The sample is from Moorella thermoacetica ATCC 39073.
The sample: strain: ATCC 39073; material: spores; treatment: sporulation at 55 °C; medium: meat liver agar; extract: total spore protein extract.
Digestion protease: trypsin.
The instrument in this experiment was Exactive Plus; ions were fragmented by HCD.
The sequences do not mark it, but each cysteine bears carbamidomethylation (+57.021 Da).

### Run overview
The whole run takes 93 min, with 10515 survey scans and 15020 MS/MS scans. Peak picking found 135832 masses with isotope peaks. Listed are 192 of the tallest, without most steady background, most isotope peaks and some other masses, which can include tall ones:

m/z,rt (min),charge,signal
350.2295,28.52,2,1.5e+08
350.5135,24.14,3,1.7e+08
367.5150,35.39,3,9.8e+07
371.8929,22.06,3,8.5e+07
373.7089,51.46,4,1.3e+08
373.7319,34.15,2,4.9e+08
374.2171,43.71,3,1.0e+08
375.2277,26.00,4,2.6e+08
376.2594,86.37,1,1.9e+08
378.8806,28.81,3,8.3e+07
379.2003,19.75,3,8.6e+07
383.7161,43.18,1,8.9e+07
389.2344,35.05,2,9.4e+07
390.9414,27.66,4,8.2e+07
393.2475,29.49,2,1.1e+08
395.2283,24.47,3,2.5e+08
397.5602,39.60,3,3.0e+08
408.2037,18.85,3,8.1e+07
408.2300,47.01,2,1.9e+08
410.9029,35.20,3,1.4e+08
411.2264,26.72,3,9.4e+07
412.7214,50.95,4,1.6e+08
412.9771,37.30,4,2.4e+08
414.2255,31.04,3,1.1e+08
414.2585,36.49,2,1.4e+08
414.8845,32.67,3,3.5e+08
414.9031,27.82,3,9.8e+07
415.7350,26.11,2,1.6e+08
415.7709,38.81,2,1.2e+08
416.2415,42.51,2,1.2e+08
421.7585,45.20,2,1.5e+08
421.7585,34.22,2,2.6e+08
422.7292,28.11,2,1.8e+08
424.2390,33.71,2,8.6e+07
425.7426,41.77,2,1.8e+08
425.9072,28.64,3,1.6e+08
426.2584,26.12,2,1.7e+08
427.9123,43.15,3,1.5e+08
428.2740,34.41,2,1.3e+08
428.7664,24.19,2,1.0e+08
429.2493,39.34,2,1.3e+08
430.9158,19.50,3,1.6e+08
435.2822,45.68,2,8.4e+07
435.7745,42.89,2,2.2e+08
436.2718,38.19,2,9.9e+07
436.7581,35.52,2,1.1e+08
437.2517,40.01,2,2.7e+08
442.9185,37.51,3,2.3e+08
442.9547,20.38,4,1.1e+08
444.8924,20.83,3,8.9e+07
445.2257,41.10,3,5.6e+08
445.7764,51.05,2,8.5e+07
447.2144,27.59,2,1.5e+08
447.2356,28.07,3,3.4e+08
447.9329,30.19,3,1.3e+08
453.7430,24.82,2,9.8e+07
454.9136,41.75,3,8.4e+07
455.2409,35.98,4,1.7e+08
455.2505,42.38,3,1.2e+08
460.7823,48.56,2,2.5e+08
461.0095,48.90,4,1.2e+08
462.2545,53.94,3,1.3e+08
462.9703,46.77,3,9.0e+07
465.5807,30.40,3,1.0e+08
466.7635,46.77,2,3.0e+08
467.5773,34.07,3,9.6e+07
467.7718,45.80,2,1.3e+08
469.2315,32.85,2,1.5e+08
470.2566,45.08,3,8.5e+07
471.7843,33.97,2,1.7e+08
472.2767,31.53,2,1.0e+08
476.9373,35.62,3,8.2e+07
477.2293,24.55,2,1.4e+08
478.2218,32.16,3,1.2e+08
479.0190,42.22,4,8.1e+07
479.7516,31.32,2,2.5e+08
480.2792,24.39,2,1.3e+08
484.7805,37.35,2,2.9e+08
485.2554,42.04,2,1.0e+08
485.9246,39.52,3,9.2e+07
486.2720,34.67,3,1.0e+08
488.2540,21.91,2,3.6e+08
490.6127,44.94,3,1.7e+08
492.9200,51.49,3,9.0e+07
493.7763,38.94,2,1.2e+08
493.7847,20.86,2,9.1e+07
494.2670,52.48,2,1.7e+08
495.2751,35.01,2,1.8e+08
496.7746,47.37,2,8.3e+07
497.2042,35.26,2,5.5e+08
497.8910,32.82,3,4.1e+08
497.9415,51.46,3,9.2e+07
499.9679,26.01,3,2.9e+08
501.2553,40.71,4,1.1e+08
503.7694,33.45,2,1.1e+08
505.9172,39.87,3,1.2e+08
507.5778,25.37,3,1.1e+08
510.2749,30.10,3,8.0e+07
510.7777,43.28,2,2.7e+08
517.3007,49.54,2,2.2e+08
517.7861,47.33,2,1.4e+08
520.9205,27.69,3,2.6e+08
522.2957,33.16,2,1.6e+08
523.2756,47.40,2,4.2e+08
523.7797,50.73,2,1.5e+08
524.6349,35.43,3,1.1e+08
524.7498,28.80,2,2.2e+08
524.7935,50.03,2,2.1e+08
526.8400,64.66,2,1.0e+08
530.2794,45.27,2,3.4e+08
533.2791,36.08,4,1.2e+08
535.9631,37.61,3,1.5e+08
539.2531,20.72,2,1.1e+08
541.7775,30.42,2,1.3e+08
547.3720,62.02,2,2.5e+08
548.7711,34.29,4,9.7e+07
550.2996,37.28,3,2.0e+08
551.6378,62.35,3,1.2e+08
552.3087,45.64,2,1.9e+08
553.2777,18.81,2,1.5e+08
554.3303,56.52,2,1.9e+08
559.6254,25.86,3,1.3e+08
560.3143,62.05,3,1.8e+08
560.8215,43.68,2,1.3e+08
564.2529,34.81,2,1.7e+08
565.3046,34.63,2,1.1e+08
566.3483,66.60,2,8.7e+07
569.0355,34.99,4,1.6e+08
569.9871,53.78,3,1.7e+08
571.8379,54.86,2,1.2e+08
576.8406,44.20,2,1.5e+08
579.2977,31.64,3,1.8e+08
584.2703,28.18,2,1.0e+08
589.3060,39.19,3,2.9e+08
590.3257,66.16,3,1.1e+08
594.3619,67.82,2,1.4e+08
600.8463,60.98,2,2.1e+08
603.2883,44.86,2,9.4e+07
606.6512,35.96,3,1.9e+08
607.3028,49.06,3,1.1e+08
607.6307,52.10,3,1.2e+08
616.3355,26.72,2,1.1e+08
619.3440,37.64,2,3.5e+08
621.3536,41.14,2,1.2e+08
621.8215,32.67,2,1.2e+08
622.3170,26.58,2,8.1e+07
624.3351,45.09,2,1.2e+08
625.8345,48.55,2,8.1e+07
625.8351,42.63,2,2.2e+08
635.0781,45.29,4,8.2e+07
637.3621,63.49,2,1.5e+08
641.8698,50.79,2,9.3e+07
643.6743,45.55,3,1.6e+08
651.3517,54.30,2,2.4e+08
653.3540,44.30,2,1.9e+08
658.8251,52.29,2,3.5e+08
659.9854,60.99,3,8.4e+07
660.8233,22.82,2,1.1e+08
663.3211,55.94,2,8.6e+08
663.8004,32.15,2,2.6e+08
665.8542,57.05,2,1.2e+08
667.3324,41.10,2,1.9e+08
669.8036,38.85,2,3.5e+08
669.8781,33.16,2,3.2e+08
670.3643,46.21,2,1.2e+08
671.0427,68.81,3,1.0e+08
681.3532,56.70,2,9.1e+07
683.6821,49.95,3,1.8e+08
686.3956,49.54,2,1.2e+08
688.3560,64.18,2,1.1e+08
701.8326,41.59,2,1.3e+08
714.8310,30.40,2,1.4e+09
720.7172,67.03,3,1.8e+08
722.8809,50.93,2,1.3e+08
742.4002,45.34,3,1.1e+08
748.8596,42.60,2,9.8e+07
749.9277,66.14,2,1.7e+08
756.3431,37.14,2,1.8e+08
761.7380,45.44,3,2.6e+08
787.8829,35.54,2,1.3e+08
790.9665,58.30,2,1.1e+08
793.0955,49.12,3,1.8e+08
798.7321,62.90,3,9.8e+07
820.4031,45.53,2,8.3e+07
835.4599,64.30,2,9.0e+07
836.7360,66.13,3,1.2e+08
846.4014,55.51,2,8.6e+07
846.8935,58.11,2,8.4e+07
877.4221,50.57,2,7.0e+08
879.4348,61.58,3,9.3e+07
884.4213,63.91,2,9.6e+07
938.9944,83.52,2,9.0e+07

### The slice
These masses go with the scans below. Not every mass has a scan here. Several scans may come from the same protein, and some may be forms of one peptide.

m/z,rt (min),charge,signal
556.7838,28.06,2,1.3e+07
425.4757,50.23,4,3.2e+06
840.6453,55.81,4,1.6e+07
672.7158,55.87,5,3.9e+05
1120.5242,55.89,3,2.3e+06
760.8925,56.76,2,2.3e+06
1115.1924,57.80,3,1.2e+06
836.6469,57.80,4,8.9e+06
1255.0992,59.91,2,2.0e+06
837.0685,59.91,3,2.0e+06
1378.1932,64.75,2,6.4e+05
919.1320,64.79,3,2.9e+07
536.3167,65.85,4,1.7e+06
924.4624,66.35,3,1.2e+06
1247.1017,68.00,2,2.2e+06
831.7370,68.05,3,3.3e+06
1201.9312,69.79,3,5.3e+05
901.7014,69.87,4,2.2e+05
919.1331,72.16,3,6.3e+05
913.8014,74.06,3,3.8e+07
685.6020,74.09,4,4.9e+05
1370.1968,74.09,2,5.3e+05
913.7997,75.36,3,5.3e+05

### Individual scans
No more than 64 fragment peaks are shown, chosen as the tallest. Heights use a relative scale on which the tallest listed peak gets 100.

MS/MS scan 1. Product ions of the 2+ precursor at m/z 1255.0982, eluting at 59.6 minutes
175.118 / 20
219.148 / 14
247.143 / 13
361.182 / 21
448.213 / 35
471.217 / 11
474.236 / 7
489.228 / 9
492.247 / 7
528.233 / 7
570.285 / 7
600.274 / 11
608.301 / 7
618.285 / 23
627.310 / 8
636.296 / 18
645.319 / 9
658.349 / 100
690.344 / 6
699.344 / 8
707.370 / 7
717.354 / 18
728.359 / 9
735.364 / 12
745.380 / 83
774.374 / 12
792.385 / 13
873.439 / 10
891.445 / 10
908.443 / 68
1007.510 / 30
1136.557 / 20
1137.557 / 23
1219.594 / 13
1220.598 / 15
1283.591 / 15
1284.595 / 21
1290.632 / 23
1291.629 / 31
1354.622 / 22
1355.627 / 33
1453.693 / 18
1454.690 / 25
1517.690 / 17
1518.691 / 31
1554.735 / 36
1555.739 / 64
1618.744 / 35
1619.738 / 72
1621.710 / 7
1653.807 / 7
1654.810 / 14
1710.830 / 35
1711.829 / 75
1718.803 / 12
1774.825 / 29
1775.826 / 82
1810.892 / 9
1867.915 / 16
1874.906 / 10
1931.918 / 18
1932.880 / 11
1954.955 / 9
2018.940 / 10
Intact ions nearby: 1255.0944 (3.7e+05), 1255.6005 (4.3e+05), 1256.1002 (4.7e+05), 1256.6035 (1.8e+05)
Peak annotations: 175.118 [y1 +R], 361.182 [y3 +GE], 448.213 [y4 +S], 658.349 [y6 +PI], 745.380 [y7 +S], 908.443 [y8 +Y], 1007.510 [y9 +V], 1136.557 [y10 +E], 1283.591 [y11 +M(+15.99)], 1354.622 [y12 +A], 1517.690 [y13 +Y], 1618.744 [y14 +T], 1774.825 [y16 +GV], 247.143 [b2 +VF], 492.247 [b5 +TGS], 636.296 [b7 +SG], 735.364 [b8 +V], 792.385 [b9 +G], 891.445 [b10 +V], 728.359 [y7-NH3], 1219.594 [y11-CH4SO], 1290.632 [y12-CH4SO], 1453.693 [y13-CH4SO], 1554.735 [y14-CH4SO], 1653.807 [y15-CH4SO], 1710.830 [y16-CH4SO], 474.236 [b5-H2O], 618.285 [b7-H2O], 717.354 [b8-H2O], 774.374 [b9-H2O], 873.439 [b10-H2O], 1137.557 [b12-H2O], 1355.627 [b14-H2O], 219.148 [a2], 608.301 [a7], 707.370 [a8], 1220.598 [y11-CH4SO M+1], 1284.595 [y11 M+1], 1291.629 [y12-CH4SO M+1], 1454.690 [y13-CH4SO M+1], 1518.691 [y13 M+1], 1555.739 [y14-CH4SO M+1]
Sequence: VFTGSSGVGVTYAM(+15.99)EVYSPISGER, probability 0.99
From: Oxalate oxidoreductase subunit alpha (Moth_1592, Q2RI41)

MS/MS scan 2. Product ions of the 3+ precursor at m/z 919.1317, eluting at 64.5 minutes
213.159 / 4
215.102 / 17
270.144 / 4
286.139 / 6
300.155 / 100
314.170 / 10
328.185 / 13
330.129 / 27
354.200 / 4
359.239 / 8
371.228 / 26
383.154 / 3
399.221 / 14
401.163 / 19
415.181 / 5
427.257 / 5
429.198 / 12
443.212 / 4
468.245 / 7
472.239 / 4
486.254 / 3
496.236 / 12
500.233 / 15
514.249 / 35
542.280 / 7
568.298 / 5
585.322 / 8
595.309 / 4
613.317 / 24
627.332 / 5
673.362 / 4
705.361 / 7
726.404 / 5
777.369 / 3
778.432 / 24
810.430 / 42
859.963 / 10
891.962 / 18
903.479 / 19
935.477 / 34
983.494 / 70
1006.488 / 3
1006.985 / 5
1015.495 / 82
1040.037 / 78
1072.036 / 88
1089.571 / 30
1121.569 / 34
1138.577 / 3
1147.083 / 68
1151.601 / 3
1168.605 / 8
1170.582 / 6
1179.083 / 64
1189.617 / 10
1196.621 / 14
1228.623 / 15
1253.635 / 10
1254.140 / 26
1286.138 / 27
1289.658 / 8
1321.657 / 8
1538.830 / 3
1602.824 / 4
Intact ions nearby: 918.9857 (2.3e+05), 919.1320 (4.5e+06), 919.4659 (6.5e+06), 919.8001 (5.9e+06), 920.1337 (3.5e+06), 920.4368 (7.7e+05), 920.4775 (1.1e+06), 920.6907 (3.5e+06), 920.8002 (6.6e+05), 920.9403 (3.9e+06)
Peak annotations: 359.239 [y3 +LAR], 705.361 [y12++], 810.430 [y14++ +PI], 891.962 [y15++ +Y], 935.477 [y16++ +S], 1015.495 [y17++ +C], 1072.036 [y18++ +I], 1121.569 [y19++ +V], 1179.083 [y20++ +D], 1228.623 [y21++ +V], 1286.138 [y22++ +D], 1321.657 [y23++ +A], 300.155 [b3 +LAD], 399.221 [b4 +V], 514.249 [b5 +D], 613.317 [b6 +V], 726.404 [b7 +I], 1189.617 [y11-CH4SO], 673.362 [y12-CH4SO++], 1602.824 [y14-NH3], 778.432 [y14-CH4SO++], 859.963 [y15-CH4SO++], 903.479 [y16-CH4SO++], 983.494 [y17-CH4SO++], 1006.488 [y17-H2O++], 1006.985 [y17-NH3++], 1040.037 [y18-CH4SO++], 1089.571 [y19-CH4SO++], 1147.083 [y20-CH4SO++], 1170.582 [y20-NH3++], 1196.621 [y21-CH4SO++], 496.236 [b5-H2O], 595.309 [b6-H2O], 371.228 [a4], 486.254 [a5], 585.322 [a6], 213.159 [VI internal], 215.102 [DV internal], 286.139 [ADV internal], 314.170 [VDV internal], 328.185 [DVI internal], 330.129 [DVD internal], 401.163 [ADVD internal], 427.257 [VDVI internal], 429.198 [DVDV internal]
Sequence: LADVDVICSYPIRPYTGIM(+15.99)SELAR, probability 0.99
From: Oxalate oxidoreductase subunit alpha (Moth_1592, Q2RI41)

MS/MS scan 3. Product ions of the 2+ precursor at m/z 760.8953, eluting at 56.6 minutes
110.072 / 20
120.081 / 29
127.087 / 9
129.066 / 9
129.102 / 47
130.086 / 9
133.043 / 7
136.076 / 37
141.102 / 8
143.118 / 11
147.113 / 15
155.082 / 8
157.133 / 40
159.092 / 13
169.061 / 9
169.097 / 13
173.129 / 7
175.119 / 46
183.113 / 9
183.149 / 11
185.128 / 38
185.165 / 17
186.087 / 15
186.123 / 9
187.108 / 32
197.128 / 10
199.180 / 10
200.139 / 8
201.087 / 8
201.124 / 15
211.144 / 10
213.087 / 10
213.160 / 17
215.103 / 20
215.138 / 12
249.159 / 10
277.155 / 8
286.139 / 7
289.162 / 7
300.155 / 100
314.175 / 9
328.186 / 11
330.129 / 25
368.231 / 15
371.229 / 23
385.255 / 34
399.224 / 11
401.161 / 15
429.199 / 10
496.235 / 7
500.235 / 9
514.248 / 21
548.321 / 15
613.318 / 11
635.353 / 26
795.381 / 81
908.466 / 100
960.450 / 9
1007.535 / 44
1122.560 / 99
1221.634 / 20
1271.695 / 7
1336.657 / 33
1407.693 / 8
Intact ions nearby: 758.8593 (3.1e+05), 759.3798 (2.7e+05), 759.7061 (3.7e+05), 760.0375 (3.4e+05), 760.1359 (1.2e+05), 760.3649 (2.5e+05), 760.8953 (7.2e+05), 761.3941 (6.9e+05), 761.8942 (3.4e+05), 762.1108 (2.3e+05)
Against scan 2, this peptide measures about 1234.60 Da lighter. Recurring here: that scan's b3, b4, b5 and b6.
Peak annotations: 175.119 [y1 +R], 385.255 [y3 +PI], 548.321 [y4 +Y], 635.353 [y5 +S], 795.381 [y6 +C], 908.466 [y7 +I], 1007.535 [y8 +V], 1122.560 [y9 +D], 1221.634 [y10 +V], 1336.657 [y11 +D], 1407.693 [y12 +A], 185.128 [b2 +LA], 300.155 [b3 +D], 399.224 [b4 +V], 514.248 [b5 +D], 613.318 [b6 +V], 368.231 [y3-NH3], 496.235 [b5-H2O], 157.133 [a2], 371.229 [a4], 183.149 [PI-CO internal], 185.165 [VI-CO internal], 187.108 [DV-CO internal], 211.144 [PI internal], 213.160 [VI internal], 215.103 [DV internal], 286.139 [ADV internal], 328.186 [DVI internal], 330.129 [DVD internal], 429.199 [DVDV internal], 133.043 [imm C(cam)], 136.076 [imm Y]
Sequence: LADVDVICSYPIR, probability 0.99
From: Oxalate oxidoreductase subunit alpha (Moth_1592, Q2RI41)

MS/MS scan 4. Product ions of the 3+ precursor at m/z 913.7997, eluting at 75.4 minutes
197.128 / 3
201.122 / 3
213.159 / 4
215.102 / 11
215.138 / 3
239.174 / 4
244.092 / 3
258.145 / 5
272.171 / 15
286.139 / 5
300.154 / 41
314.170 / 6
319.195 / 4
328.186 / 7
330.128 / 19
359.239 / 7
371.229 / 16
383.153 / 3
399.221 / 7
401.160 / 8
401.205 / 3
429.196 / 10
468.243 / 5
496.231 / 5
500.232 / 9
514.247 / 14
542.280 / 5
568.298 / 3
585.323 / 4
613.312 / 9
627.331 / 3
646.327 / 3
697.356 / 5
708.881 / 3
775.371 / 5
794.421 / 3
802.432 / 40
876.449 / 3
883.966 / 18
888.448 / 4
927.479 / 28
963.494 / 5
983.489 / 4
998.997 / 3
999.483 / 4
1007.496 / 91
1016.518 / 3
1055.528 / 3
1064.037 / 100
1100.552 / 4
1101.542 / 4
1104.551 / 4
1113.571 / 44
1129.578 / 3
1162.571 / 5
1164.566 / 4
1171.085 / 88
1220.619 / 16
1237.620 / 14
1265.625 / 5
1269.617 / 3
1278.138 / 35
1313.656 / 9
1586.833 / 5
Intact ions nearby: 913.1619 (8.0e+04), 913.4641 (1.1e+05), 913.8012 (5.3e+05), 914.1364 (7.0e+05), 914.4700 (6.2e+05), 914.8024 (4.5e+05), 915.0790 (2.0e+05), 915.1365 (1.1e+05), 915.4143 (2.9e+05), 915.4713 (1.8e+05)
Against scan 2, the neutral mass is about 16.00 Da lighter. Recurring here: that scan's b3, b4, b5, b6 and y3. Shifted by that mass, divided by the ion's charge: that scan's y14++ to 802.432, y15++ to 883.966, y16++ to 927.479, y17++ to 1007.496, y18++ to 1064.037.
Peak annotations: 359.239 [y3 +LAR], 1237.620 [y11], 802.432 [y14++ +PIR], 883.966 [y15++ +Y], 927.479 [y16++ +S], 1007.496 [y17++ +C], 1064.037 [y18++ +I], 1113.571 [y19++ +V], 1171.085 [y20++ +D], 1220.619 [y21++ +V], 1278.138 [y22++ +D], 1313.656 [y23++ +A], 300.154 [b3 +LAD], 399.221 [b4 +V], 514.247 [b5 +D], 613.312 [b6 +V], 1586.833 [y14-NH3], 1055.528 [y18-NH3++], 1162.571 [y20-NH3++], 1269.617 [y22-NH3++], 371.229 [a4], 585.323 [a6], 213.159 [VI internal], 215.102 [DV internal], 286.139 [ADV internal], 314.170 [VDV internal], 328.186 [DVI internal], 330.128 [DVD internal], 401.205 [SELA internal], 429.196 [DVDV internal]
Sequence: LADVDVICSYPIRPYTGIMSELAR, probability 0.99
From: Oxalate oxidoreductase subunit alpha (Moth_1592, Q2RI41)

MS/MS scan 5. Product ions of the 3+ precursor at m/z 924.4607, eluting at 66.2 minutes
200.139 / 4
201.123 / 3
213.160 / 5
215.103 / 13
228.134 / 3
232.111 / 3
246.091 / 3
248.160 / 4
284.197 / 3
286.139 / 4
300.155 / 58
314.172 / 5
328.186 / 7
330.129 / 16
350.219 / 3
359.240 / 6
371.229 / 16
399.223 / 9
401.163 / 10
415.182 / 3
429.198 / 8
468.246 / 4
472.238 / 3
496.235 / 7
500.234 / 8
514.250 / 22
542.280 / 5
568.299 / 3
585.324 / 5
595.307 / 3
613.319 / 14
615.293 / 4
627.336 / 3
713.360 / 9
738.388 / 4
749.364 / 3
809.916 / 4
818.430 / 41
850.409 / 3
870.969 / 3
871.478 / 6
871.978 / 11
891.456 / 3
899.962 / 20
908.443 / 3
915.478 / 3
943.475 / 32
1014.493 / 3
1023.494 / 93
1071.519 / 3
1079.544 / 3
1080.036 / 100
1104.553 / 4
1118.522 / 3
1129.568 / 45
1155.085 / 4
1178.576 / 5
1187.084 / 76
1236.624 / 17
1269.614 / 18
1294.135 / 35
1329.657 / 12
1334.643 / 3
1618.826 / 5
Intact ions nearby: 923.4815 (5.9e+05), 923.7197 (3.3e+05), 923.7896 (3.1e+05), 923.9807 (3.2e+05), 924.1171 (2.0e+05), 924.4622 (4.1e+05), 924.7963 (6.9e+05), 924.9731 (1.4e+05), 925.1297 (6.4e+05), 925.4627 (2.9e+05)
Compared with scan 4, the neutral mass is about 31.98 Da heavier. Recurring here: that scan's b3, b4, b5, b6 and y3. Moved by the same mass, divided by the ion's charge: that scan's y11 to 1269.614, y14++ to 818.430, y15++ to 899.962, y16++ to 943.475, y17++ to 1023.494.
Peak annotations: 359.240 [y3 +LAR], 908.443 [y8], 1269.614 [y11 +PYT], 713.360 [y12++ +R], 818.430 [y14++ +PI], 899.962 [y15++ +Y], 943.475 [y16++ +S], 1023.494 [y17++ +C], 1080.036 [y18++ +I], 1129.568 [y19++ +V], 1187.084 [y20++ +D], 1236.624 [y21++ +V], 1294.135 [y22++ +D], 1329.657 [y23++ +A], 300.155 [b3 +LAD], 399.223 [b4 +V], 514.250 [b5 +D], 613.319 [b6 +V], 1618.826 [y14-NH3], 809.916 [y14-NH3++], 891.456 [y15-NH3++], 1014.493 [y17-H2O++], 1071.519 [y18-NH3++], 1178.576 [y20-NH3++], 496.235 [b5-H2O], 595.307 [b6-H2O], 1118.522 [b10-H2O], 371.229 [a4], 585.324 [a6], 213.160 [VI internal], 215.103 [DV internal], 286.139 [ADV internal], 314.172 [VDV internal], 328.186 [DVI internal], 330.129 [DVD internal], 429.198 [DVDV internal]
Sequence: LADVDVICSYPIRPYTGIM(+31.99)SELAR, probability 0.90
From: Oxalate oxidoreductase subunit alpha (Moth_1592, Q2RI41)

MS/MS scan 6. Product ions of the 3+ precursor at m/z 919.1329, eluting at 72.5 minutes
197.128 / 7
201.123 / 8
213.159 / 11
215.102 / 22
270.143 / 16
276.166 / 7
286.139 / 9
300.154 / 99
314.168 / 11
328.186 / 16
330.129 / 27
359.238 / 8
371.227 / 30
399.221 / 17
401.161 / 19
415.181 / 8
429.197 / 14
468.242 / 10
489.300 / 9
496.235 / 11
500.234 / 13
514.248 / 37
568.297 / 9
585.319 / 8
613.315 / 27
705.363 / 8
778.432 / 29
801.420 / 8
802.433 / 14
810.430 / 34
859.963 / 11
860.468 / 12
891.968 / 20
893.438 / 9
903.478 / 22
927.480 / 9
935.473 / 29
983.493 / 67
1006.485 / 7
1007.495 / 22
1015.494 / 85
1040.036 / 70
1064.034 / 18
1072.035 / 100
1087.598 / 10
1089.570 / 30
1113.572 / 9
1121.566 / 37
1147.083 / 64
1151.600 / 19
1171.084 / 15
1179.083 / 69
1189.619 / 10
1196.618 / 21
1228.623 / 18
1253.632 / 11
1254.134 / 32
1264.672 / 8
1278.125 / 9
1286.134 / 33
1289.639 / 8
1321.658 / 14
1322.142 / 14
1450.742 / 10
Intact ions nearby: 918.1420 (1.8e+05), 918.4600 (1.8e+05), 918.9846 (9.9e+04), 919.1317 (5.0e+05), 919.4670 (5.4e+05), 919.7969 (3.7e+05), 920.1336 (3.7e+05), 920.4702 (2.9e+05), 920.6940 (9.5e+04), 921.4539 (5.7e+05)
Same precursor as scan 2, but 8 min later. Recurring here: scan 2's y16++, y17++, y18++, y19++, y20++, y21++, y22++ and y23++.
Peak annotations: 359.238 [y3 +LAR], 1253.632 [y11], 705.363 [y12++ +R], 810.430 [y14++ +PI], 891.968 [y15++ +Y], 935.473 [y16++ +S], 1015.494 [y17++ +C], 1072.035 [y18++ +I], 1121.566 [y19++ +V], 1179.083 [y20++ +D], 1228.623 [y21++ +V], 1286.134 [y22++ +D], 1321.658 [y23++ +A], 300.154 [b3 +LAD], 399.221 [b4 +V], 514.248 [b5 +D], 613.315 [b6 +V], 1189.619 [y11-CH4SO], 778.432 [y14-CH4SO++], 801.420 [y14-H2O++], 859.963 [y15-CH4SO++], 903.478 [y16-CH4SO++], 983.493 [y17-CH4SO++], 1006.485 [y17-H2O++], 1040.036 [y18-CH4SO++], 1089.570 [y19-CH4SO++], 1147.083 [y20-CH4SO++], 1196.618 [y21-CH4SO++], 1254.134 [y22-CH4SO++], 496.235 [b5-H2O], 371.227 [a4], 585.319 [a6], 213.159 [VI internal], 215.102 [DV internal], 286.139 [ADV internal], 314.168 [VDV internal], 328.186 [DVI internal], 330.129 [DVD internal], 429.197 [DVDV internal], 860.468 [y15-CH4SO++ M+1]
Sequence: LADVDVICSYPIRPYTGIM(+15.99)SELAR, probability 0.99
From: Oxalate oxidoreductase subunit alpha (Moth_1592, Q2RI41)

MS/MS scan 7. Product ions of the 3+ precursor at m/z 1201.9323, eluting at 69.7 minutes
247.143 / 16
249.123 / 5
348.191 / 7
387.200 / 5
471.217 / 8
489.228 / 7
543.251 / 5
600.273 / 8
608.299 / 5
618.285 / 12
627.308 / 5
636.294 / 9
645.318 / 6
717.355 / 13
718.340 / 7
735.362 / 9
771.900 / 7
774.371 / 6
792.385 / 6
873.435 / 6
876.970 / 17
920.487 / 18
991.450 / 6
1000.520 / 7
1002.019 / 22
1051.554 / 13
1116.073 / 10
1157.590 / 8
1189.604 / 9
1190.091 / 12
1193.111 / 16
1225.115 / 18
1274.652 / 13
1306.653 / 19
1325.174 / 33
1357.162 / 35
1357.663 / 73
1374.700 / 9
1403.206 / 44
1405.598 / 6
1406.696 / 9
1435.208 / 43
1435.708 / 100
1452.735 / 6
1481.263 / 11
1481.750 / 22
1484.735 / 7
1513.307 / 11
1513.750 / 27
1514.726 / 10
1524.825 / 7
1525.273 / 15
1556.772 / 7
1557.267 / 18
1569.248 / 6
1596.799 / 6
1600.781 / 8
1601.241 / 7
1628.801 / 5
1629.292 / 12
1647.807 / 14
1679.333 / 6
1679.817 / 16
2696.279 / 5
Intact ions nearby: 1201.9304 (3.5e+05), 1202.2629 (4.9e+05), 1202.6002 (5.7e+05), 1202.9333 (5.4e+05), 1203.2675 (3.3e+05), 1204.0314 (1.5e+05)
Against scan 1, the neutral mass is about 1094.59 Da heavier. The peaks in common include that scan's b2, b7, b8 and b9.
Peak annotations: 1000.520 [y9], 771.900 [y14++], 876.970 [y16++ +PI], 920.487 [y17++ +S], 1002.019 [y18++ +Y], 1051.554 [y19++ +V], 1116.073 [y20++ +E], 1225.115 [y22++ +AM(+15.99)], 1357.162 [y24++ +TY], 1406.696 [y25++ +V], 1435.208 [y26++ +G], 1484.735 [y27++ +V], 1556.772 [y29++ +SG], 1628.801 [y31++ +GS], 1679.333 [y32++ +T], 247.143 [b2 +VF], 348.191 [b3 +T], 636.294 [b7], 735.362 [b8 +V], 792.385 [b9 +G], 1193.111 [y22-CH4SO++], 2696.279 [y24-NH3], 1325.174 [y24-CH4SO++], 1374.700 [y25-CH4SO++], 1403.206 [y26-CH4SO++], 1452.735 [y27-CH4SO++], 1596.799 [y31-CH4SO++], 387.200 [b4-H2O], 618.285 [b7-H2O], 717.355 [b8-H2O], 774.371 [b9-H2O], 873.435 [b10-H2O], 608.299 [a7], 249.123 [FT internal], 1357.663 [y24++ M+1], 1435.708 [y26++ M+1], 1557.267 [y29++ M+1], 1629.292 [y31++ M+1]
Sequence: VFTGSSGVGVTYAM(+15.99)EVYSPISGERLPVQMAIADR, probability 0.99
From: Oxalate oxidoreductase subunit alpha (Moth_1592, Q2RI41)

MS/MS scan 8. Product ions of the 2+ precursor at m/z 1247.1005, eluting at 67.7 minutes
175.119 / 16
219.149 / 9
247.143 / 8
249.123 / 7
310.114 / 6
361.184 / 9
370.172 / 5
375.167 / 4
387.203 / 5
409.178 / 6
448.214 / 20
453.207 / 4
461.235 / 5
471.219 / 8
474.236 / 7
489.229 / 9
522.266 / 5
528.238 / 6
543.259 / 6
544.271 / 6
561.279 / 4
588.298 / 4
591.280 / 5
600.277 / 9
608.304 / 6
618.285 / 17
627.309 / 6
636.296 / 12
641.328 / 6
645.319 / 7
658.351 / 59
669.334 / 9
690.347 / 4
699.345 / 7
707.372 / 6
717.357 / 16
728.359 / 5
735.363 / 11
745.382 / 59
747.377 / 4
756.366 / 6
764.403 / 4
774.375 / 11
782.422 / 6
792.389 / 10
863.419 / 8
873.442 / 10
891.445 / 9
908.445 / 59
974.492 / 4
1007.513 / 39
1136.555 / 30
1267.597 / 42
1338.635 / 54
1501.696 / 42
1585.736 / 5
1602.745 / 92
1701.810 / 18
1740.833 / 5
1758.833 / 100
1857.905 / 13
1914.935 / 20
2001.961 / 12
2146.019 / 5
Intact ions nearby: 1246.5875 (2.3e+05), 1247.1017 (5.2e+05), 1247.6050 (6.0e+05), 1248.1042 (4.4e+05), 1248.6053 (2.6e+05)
Relative to scan 1, the neutral mass is about 16.00 Da lighter. The peaks in common include that scan's y1, y3, y4, y6, y7, y8, y9 and y10. Moved by the same mass: scan 1's y11 to 1267.597, y12 to 1338.635, y13 to 1501.696, y14 to 1602.745, y16 to 1758.833.
Peak annotations: 175.119 [y1 +R], 361.184 [y3 +GE], 448.214 [y4 +S], 658.351 [y6 +PI], 745.382 [y7 +S], 908.445 [y8 +Y], 1007.513 [y9 +V], 1136.555 [y10 +E], 1267.597 [y11 +M], 1338.635 [y12 +A], 1501.696 [y13 +Y], 1602.745 [y14 +T], 1701.810 [y15 +V], 1758.833 [y16 +G], 1857.905 [y17 +V], 1914.935 [y18 +G], 2001.961 [y19 +S], 2146.019 [y21 +GS], 247.143 [b2 +VF], 636.296 [b7], 735.363 [b8 +V], 792.389 [b9 +G], 544.271 [y5-NH3], 641.328 [y6-NH3], 728.359 [y7-NH3], 1740.833 [y16-H2O], 387.203 [b4-H2O], 474.236 [b5-H2O], 618.285 [b7-H2O], 717.357 [b8-H2O], 774.375 [b9-H2O], 873.442 [b10-H2O], 974.492 [b11-H2O], 219.149 [a2], 608.304 [a7], 707.372 [a8], 249.123 [FT internal], 461.235 [YSPI internal]
Sequence: VFTGSSGVGVTYAMEVYSPISGER, probability 0.99
From: Oxalate oxidoreductase subunit alpha (Moth_1592, Q2RI41)

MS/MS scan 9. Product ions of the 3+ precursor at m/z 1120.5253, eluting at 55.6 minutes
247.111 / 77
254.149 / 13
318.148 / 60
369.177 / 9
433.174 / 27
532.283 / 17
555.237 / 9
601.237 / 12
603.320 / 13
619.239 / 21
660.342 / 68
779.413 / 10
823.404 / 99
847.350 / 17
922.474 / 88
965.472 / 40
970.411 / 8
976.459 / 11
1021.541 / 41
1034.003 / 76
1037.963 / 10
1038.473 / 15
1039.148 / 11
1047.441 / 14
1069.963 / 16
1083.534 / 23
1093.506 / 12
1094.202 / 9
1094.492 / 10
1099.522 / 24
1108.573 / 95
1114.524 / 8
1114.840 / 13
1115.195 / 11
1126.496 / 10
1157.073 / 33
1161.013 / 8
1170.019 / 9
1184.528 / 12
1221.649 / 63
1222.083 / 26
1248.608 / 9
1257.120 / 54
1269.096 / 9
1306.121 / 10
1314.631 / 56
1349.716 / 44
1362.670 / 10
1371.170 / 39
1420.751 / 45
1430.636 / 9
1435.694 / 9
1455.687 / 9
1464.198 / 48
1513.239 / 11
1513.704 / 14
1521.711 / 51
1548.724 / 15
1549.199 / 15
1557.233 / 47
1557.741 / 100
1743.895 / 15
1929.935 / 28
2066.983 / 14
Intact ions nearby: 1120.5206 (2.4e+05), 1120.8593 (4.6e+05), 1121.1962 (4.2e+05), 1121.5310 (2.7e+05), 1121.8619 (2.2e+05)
Peak annotations: 532.283 [y6], 603.320 [y7 +A], 660.342 [y8 +G], 823.404 [y9 +Y], 922.474 [y10 +V], 1021.541 [y11 +V], 1108.573 [y12 +S], 1221.649 [y13 +L], 1349.716 [y14 +Q], 1420.751 [y15 +A], 779.413 [y16++ +H], 1929.935 [y20], 965.472 [y20++], 2066.983 [y21 +H], 1034.003 [y21++], 1083.534 [y22++ +V], 1157.073 [y23++ +F], 1257.120 [y25++ +AE], 1314.631 [y26++ +D], 1371.170 [y27++ +L], 1435.694 [y28++ +E], 1464.198 [y29++ +G], 1521.711 [y30++ +D], 1557.233 [y31++ +A], 247.111 [b2 +M(+15.99)V], 318.148 [b3 +A], 433.174 [b4 +D], 619.239 [b6 +GE], 847.350 [b8 +LD], 1430.636 [b13], 970.411 [b18++], 1069.963 [b20++ +AQ], 1126.496 [b21++ +L], 1170.019 [b22++ +S], 1269.096 [b24++ +VV], 1248.608 [y25-NH3++], 1306.121 [y26-NH3++], 1455.687 [y29-NH3++], 254.149 [b3-CH4SO], 369.177 [b4-CH4SO], 555.237 [b6-CH4SO], 1161.013 [b22-H2O++], 1549.199 [b31-NH3++], 1114.524 [prec-H2O+++], 1114.840 [prec-NH3+++], 1557.741 [y31++ M+1]
Sequence: M(+15.99)VADGELDAEFVHGEGEHAQLSVVYGASAAGAR, probability 0.99
From: Oxalate oxidoreductase subunit alpha (Moth_1592, Q2RI41)

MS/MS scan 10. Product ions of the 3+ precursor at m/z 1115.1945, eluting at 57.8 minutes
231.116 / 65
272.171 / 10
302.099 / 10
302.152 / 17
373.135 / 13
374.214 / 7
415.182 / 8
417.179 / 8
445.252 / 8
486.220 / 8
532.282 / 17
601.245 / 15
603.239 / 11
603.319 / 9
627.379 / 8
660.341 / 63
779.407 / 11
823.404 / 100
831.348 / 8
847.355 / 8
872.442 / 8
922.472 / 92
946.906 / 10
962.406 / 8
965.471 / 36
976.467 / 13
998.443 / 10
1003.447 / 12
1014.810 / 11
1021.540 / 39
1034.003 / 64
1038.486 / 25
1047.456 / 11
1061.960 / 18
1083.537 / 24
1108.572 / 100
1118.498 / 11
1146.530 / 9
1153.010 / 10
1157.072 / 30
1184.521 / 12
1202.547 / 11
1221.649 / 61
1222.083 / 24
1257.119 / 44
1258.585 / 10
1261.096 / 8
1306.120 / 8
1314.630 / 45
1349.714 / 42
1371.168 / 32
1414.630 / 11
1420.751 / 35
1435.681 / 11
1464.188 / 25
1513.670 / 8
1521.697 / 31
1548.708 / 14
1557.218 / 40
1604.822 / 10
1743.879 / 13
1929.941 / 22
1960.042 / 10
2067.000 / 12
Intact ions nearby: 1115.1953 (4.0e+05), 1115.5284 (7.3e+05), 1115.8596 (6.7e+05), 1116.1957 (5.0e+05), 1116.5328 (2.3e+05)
Relative to scan 9, the neutral mass is about 15.99 Da lighter. Shared peaks include that scan's y23++, y25++, y26++, y27++, y28++, y29++, y30++ and y31++. Shifted by that mass: that scan's b2 to 231.116, b3 to 302.152, b4 to 417.179, b6 to 603.239, b8 to 831.348.
Peak annotations: 374.214 [y4], 445.252 [y5 +A], 532.282 [y6 +S], 603.319 [y7 +A], 660.341 [y8 +G], 823.404 [y9 +Y], 922.472 [y10 +V], 1021.540 [y11 +V], 1108.572 [y12 +S], 1221.649 [y13 +L], 1349.714 [y14 +Q], 1420.751 [y15 +A], 779.407 [y16++ +H], 1743.879 [y18 +GE], 872.442 [y18++], 1929.941 [y20 +GE], 965.471 [y20++], 2067.000 [y21 +H], 1034.003 [y21++], 1083.537 [y22++ +V], 1157.072 [y23++ +F], 1257.119 [y25++ +AE], 1314.630 [y26++ +D], 1371.168 [y27++ +L], 1435.681 [y28++ +E], 1464.188 [y29++ +G], 1521.697 [y30++ +D], 1014.810 [y30+++], 1557.218 [y31++ +A], 1038.486 [y31+++], 231.116 [b2 +MV], 302.152 [b3 +A], 417.179 [b4 +D], 603.239 [b6 +GE], 831.348 [b8 +LD], 1414.630 [b13], 962.406 [b18++], 1061.960 [b20++ +AQ], 1118.498 [b21++ +L], 1261.096 [b24++ +SVV], 1306.120 [y26-NH3++], 1548.708 [y31-NH3++], 1153.010 [b22-H2O++], 1202.547 [b23-H2O++], 302.099 [DGE internal], 373.135 [ADGE internal], 415.182 [DGEL internal]
Sequence: MVADGELDAEFVHGEGEHAQLSVVYGASAAGAR, probability 0.99
From: Oxalate oxidoreductase subunit alpha (Moth_1592, Q2RI41)

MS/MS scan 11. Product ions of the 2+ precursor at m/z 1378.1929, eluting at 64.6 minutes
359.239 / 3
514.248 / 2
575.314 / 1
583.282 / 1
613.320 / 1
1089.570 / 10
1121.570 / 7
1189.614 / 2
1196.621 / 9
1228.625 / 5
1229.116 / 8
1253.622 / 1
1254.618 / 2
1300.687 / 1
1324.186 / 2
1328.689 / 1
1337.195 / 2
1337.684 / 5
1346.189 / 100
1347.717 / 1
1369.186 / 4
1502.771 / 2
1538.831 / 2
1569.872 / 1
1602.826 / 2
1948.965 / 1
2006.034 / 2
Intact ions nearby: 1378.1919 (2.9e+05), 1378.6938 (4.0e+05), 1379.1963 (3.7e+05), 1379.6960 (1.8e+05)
The same neutral mass as scan 2, in a different charge state and at about the same time. Recurring here: that scan's b5, b6, y3, y19++ and y21++.
Peak annotations: 359.239 [y3 +LAR], 575.314 [y5 +SE], 1253.622 [y11], 1121.570 [y19++], 1228.625 [y21++ +VD], 514.248 [b5], 613.320 [b6 +V], 1502.771 [b13], 1189.614 [y11-CH4SO], 1602.826 [y14-NH3], 1089.570 [y19-CH4SO++], 1196.621 [y21-CH4SO++], 1346.189 [prec-CH4SO++], 1369.186 [prec-H2O++], 1229.116 [y21++ M+1], 1254.618 [y11 M+1]
Sequence: LADVDVICSYPIRPYTGIM(+15.99)SELAR, probability 0.90
From: Oxalate oxidoreductase subunit alpha (Moth_1592, Q2RI41)

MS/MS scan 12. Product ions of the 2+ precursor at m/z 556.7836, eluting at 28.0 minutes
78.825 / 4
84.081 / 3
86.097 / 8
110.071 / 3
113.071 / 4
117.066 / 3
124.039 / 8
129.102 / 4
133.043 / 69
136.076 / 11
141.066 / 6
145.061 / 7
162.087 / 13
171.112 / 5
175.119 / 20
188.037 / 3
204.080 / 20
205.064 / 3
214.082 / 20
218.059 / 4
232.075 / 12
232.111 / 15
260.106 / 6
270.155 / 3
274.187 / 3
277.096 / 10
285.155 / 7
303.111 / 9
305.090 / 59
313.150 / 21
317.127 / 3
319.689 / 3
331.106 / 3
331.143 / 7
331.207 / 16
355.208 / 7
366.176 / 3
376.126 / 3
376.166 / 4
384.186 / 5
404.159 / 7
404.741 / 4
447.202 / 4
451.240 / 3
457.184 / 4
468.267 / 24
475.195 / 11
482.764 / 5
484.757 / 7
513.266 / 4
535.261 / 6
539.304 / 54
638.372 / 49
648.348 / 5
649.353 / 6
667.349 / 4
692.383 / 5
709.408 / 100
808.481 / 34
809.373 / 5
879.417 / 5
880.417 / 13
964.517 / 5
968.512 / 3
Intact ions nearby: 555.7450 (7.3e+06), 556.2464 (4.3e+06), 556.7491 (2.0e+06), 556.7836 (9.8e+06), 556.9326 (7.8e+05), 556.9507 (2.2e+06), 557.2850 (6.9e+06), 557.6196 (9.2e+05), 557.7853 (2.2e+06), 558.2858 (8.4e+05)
Peak annotations: 175.119 [y1 +R], 274.187 [y2 +V], 331.207 [y3 +G], 468.267 [y4 +H], 539.304 [y5 +A], 270.155 [y5++], 638.372 [y6 +V], 319.689 [y6++], 709.408 [y7 +A], 355.208 [y7++], 808.481 [y8 +V], 404.741 [y8++], 968.512 [y9 +C], 484.757 [y9++], 513.266 [y10++ +G], 145.061 [b2 +SG], 305.090 [b3 +C], 404.159 [b4 +V], 475.195 [b5 +A], 451.240 [y4-NH3], 692.383 [y7-NH3], 457.184 [b5-H2O], 117.066 [a2], 277.096 [a3], 376.166 [a4], 447.202 [a5], 171.112 [VA internal], 218.059 [GC internal], 232.111 [CV-CO internal], 260.106 [CV internal], 317.127 [GCV internal], 331.143 [CVA internal], 110.071 [imm H], 133.043 [imm C(cam)]
Sequence: SGCVAVAHGVR, probability 0.99
From: Oxalate oxidoreductase subunit alpha (Moth_1592, Q2RI41)

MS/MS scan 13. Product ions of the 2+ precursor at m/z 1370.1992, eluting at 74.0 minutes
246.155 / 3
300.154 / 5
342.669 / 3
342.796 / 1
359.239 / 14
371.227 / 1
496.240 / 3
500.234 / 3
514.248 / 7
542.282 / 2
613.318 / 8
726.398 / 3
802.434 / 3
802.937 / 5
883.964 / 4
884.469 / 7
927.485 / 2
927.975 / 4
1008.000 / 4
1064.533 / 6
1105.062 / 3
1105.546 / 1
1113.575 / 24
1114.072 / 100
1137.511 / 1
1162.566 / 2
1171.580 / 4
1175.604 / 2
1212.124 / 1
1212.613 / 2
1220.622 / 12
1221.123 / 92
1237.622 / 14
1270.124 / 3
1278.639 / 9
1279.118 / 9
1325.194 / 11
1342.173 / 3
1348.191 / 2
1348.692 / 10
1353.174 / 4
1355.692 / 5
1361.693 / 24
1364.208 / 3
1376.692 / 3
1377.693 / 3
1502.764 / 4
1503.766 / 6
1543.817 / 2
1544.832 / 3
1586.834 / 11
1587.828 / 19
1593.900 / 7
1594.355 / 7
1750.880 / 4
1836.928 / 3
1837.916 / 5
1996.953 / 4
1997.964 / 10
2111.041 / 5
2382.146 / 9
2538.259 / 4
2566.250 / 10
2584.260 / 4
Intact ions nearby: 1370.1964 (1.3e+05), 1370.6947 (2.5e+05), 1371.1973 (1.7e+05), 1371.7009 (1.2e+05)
Same neutral mass as scan 4, in a different charge state. Shared peaks include scan 4's b6, y3, y11, y14++, y15++, y16++, y19++ and y21++.
Peak annotations: 246.155 [y2 +AR], 359.239 [y3 +L], 1237.622 [y11], 802.434 [y14++ +PIR], 883.964 [y15++ +Y], 927.485 [y16++ +S], 1113.575 [y19++ +VIC], 1220.622 [y21++ +VD], 300.154 [b3 +LAD], 514.248 [b5 +VD], 613.318 [b6 +V], 726.398 [b7 +I], 1502.764 [b13], 1376.692 [y12-NH3], 1586.834 [y14-NH3], 1836.928 [y16-NH3], 1996.953 [y17-NH3], 1105.062 [y19-NH3++], 1162.566 [y20-NH3++], 2538.259 [y22-NH3], 496.240 [b5-H2O], 1361.693 [prec-NH3++], 802.937 [y14++ M+1], 884.469 [y15++ M+1], 1377.693 [y12-NH3 M+1], 1503.766 [b13 M+1], 1587.828 [y14-NH3 M+1], 1837.916 [y16-NH3 M+1]
Sequence: LADVDVICSYPIRPYTGIMSELAR, probability 0.90
From: Oxalate oxidoreductase subunit alpha (Moth_1592, Q2RI41)

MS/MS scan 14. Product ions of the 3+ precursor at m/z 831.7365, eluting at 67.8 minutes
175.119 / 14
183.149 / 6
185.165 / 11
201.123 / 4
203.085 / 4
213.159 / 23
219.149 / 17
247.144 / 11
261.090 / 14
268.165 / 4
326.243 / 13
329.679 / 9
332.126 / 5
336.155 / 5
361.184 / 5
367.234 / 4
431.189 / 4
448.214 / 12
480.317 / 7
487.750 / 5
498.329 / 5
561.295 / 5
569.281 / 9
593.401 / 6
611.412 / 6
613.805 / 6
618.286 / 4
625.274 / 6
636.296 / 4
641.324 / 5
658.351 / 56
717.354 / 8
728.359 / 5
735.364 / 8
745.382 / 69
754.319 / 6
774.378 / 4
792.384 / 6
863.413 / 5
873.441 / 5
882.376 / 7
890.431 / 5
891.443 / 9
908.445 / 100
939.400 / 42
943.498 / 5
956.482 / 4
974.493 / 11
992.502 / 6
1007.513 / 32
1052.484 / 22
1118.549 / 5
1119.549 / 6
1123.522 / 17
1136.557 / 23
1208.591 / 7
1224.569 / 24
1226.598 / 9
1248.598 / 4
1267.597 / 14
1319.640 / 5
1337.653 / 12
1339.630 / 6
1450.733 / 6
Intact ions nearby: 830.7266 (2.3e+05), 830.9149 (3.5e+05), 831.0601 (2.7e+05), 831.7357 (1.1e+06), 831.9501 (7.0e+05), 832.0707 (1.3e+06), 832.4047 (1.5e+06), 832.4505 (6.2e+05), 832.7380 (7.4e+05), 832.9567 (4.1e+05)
Same neutral mass as scan 8, at another charge and at about the same time. Shared peaks include scan 8's y3, y4, y6, y7, y8, y9, y10 and y11.
Peak annotations: 175.119 [y1 +R], 361.184 [y3 +GE], 448.214 [y4 +S], 561.295 [y5 +I], 658.351 [y6 +P], 329.679 [y6++], 745.382 [y7 +S], 908.445 [y8 +Y], 1007.513 [y9 +V], 1136.557 [y10 +E], 1267.597 [y11 +M], 247.144 [b2 +VF], 636.296 [b7], 735.364 [b8 +V], 792.384 [b9 +G], 992.502 [b11 +VT], 1226.598 [b13 +YA], 431.189 [y4-NH3], 641.324 [y6-NH3], 728.359 [y7-NH3], 890.431 [y8-H2O], 1118.549 [y10-H2O], 618.286 [b7-H2O], 717.354 [b8-H2O], 774.378 [b9-H2O], 873.441 [b10-H2O], 974.493 [b11-H2O], 1208.591 [b13-H2O], 1339.630 [b14-H2O], 219.149 [a2], 201.123 [VT internal], 203.085 [AM internal], 261.090 [ME internal], 332.126 [AME internal], 336.155 [TYA internal], 1119.549 [y10-H2O M+1]
Sequence: VFTGSSGVGVTYAMEVYSPISGER, probability 0.99
From: Oxalate oxidoreductase subunit alpha (Moth_1592, Q2RI41)

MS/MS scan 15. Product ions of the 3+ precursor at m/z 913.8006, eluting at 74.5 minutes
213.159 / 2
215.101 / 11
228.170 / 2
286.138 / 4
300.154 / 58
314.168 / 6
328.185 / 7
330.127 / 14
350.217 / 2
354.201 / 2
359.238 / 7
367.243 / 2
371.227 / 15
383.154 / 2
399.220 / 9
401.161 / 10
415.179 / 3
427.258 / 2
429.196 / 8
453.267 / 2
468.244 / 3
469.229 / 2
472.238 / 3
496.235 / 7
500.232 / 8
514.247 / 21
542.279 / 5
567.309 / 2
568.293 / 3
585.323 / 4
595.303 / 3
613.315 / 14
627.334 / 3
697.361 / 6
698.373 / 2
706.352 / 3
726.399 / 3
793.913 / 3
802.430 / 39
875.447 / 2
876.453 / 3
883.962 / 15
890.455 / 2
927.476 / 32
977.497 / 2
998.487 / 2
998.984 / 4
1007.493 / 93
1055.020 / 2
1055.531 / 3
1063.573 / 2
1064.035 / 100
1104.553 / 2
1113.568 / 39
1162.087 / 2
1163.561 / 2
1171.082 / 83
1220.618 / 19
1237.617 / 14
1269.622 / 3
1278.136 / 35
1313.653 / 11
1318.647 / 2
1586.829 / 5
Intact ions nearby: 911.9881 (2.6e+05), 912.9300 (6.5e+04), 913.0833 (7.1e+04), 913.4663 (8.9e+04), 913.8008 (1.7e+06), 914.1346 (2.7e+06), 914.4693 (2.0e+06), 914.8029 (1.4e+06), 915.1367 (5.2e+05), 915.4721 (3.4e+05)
Same precursor as scan 4. The peaks in common include scan 4's y16++, y17++, y18++, y19++, y20++, y21++, y22++ and y23++.
Peak annotations: 359.238 [y3 +LAR], 706.352 [y6 +MSE], 876.453 [y8 +GI], 977.497 [y9 +T], 1237.617 [y11 +PY], 697.361 [y12++ +R], 802.430 [y14++ +PI], 883.962 [y15++ +Y], 927.476 [y16++ +S], 1007.493 [y17++ +C], 1064.035 [y18++ +I], 1113.568 [y19++ +V], 1171.082 [y20++ +D], 1220.618 [y21++ +V], 1278.136 [y22++ +D], 1313.653 [y23++ +A], 300.154 [b3 +LAD], 399.220 [b4 +V], 514.247 [b5 +D], 613.315 [b6 +V], 726.399 [b7 +I], 1586.829 [y14-NH3], 793.913 [y14-NH3++], 875.447 [y15-NH3++], 998.487 [y17-H2O++], 998.984 [y17-NH3++], 1055.020 [y18-H2O++], 1104.553 [y19-H2O++], 1269.622 [y22-NH3++], 496.235 [b5-H2O], 595.303 [b6-H2O], 371.227 [a4], 585.323 [a6], 213.159 [VI internal], 215.101 [DV internal], 286.138 [ADV internal], 314.168 [VDV internal], 328.185 [DVI internal], 330.127 [DVD internal], 367.243 [PIR internal], 401.161 [ADVD internal], 429.196 [DVDV internal], 1055.531 [y18-H2O++ M+1]
Sequence: LADVDVICSYPIRPYTGIMSELAR, probability 0.99
From: Oxalate oxidoreductase subunit alpha (Moth_1592, Q2RI41)

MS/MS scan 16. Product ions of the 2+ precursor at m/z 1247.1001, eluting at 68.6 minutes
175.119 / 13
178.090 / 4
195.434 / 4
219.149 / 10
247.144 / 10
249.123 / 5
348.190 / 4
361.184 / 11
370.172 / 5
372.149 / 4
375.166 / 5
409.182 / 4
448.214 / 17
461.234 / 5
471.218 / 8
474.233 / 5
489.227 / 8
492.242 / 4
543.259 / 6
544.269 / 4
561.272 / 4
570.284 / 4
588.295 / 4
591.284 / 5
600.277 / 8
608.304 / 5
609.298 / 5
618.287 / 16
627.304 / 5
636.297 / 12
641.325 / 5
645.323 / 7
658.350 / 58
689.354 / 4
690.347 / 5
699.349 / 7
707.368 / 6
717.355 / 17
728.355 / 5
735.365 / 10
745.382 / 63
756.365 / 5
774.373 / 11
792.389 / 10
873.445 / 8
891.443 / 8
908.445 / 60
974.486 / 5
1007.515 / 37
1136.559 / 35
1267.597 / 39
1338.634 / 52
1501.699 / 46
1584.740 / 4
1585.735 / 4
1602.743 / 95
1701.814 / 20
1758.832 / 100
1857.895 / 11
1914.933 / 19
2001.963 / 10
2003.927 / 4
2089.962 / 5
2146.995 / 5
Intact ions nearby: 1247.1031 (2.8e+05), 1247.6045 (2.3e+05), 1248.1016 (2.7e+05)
The same precursor as scan 8. The peaks in common include that scan's y12, y13, y14, y15, y16, y17, y18 and y19.
Peak annotations: 175.119 [y1 +R], 361.184 [y3 +GE], 448.214 [y4 +S], 658.350 [y6 +PI], 745.382 [y7 +S], 908.445 [y8 +Y], 1007.515 [y9 +V], 1136.559 [y10 +E], 1267.597 [y11 +M], 1338.634 [y12 +A], 1501.699 [y13 +Y], 1602.743 [y14 +T], 1701.814 [y15 +V], 1758.832 [y16 +G], 1857.895 [y17 +V], 1914.933 [y18 +G], 2001.963 [y19 +S], 247.144 [b2 +VF], 348.190 [b3 +T], 492.242 [b5 +GS], 636.297 [b7 +SG], 735.365 [b8 +V], 792.389 [b9 +G], 544.269 [y5-NH3], 641.325 [y6-NH3], 728.355 [y7-NH3], 1584.740 [y14-H2O], 474.233 [b5-H2O], 618.287 [b7-H2O], 717.355 [b8-H2O], 774.373 [b9-H2O], 873.445 [b10-H2O], 974.486 [b11-H2O], 219.149 [a2], 608.304 [a7], 707.368 [a8], 249.123 [FT internal], 1585.735 [y14-H2O M+1]
Sequence: VFTGSSGVGVTYAMEVYSPISGER, probability 0.99
From: Oxalate oxidoreductase subunit alpha (Moth_1592, Q2RI41)

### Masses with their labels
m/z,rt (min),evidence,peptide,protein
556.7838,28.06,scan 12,SGCVAVAHGVR,Moth_1592
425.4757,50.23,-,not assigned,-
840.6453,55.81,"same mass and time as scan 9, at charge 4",M(+15.99)VADGELDAEFVHGEGEHAQLSVVYGASAAGAR,Moth_1592
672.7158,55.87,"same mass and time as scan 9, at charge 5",M(+15.99)VADGELDAEFVHGEGEHAQLSVVYGASAAGAR,Moth_1592
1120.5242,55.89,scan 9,M(+15.99)VADGELDAEFVHGEGEHAQLSVVYGASAAGAR,Moth_1592
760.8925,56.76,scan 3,LADVDVICSYPIR,Moth_1592
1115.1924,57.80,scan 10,MVADGELDAEFVHGEGEHAQLSVVYGASAAGAR,Moth_1592
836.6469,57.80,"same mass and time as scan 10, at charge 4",MVADGELDAEFVHGEGEHAQLSVVYGASAAGAR,Moth_1592
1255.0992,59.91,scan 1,VFTGSSGVGVTYAM(+15.99)EVYSPISGER,Moth_1592
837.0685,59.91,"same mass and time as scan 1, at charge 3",VFTGSSGVGVTYAM(+15.99)EVYSPISGER,Moth_1592
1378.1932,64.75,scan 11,LADVDVICSYPIRPYTGIM(+15.99)SELAR,Moth_1592
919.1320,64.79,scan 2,LADVDVICSYPIRPYTGIM(+15.99)SELAR,Moth_1592
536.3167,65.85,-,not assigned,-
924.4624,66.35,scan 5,LADVDVICSYPIRPYTGIM(+31.99)SELAR,Moth_1592
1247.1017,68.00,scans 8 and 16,VFTGSSGVGVTYAMEVYSPISGER,Moth_1592
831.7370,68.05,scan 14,VFTGSSGVGVTYAMEVYSPISGER,Moth_1592
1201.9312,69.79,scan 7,VFTGSSGVGVTYAM(+15.99)EVYSPISGERLPVQMAIADR,Moth_1592
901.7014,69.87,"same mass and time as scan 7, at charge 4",VFTGSSGVGVTYAM(+15.99)EVYSPISGERLPVQMAIADR,Moth_1592
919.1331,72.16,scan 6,LADVDVICSYPIRPYTGIM(+15.99)SELAR,Moth_1592
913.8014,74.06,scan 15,LADVDVICSYPIRPYTGIMSELAR,Moth_1592
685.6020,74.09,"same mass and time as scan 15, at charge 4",LADVDVICSYPIRPYTGIMSELAR,Moth_1592
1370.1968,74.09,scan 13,LADVDVICSYPIRPYTGIMSELAR,Moth_1592
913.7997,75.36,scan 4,LADVDVICSYPIRPYTGIMSELAR,Moth_1592

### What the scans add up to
- Scans 1, 2, 3, 4, 5, 6, 7, 8, 9, 10, 11, 12, 13, 14, 15 and 16: 6 peptides of Oxalate oxidoreductase subunit alpha (Moth_1592, Q2RI41). These scans cover residues 8-109 of its 395 residues.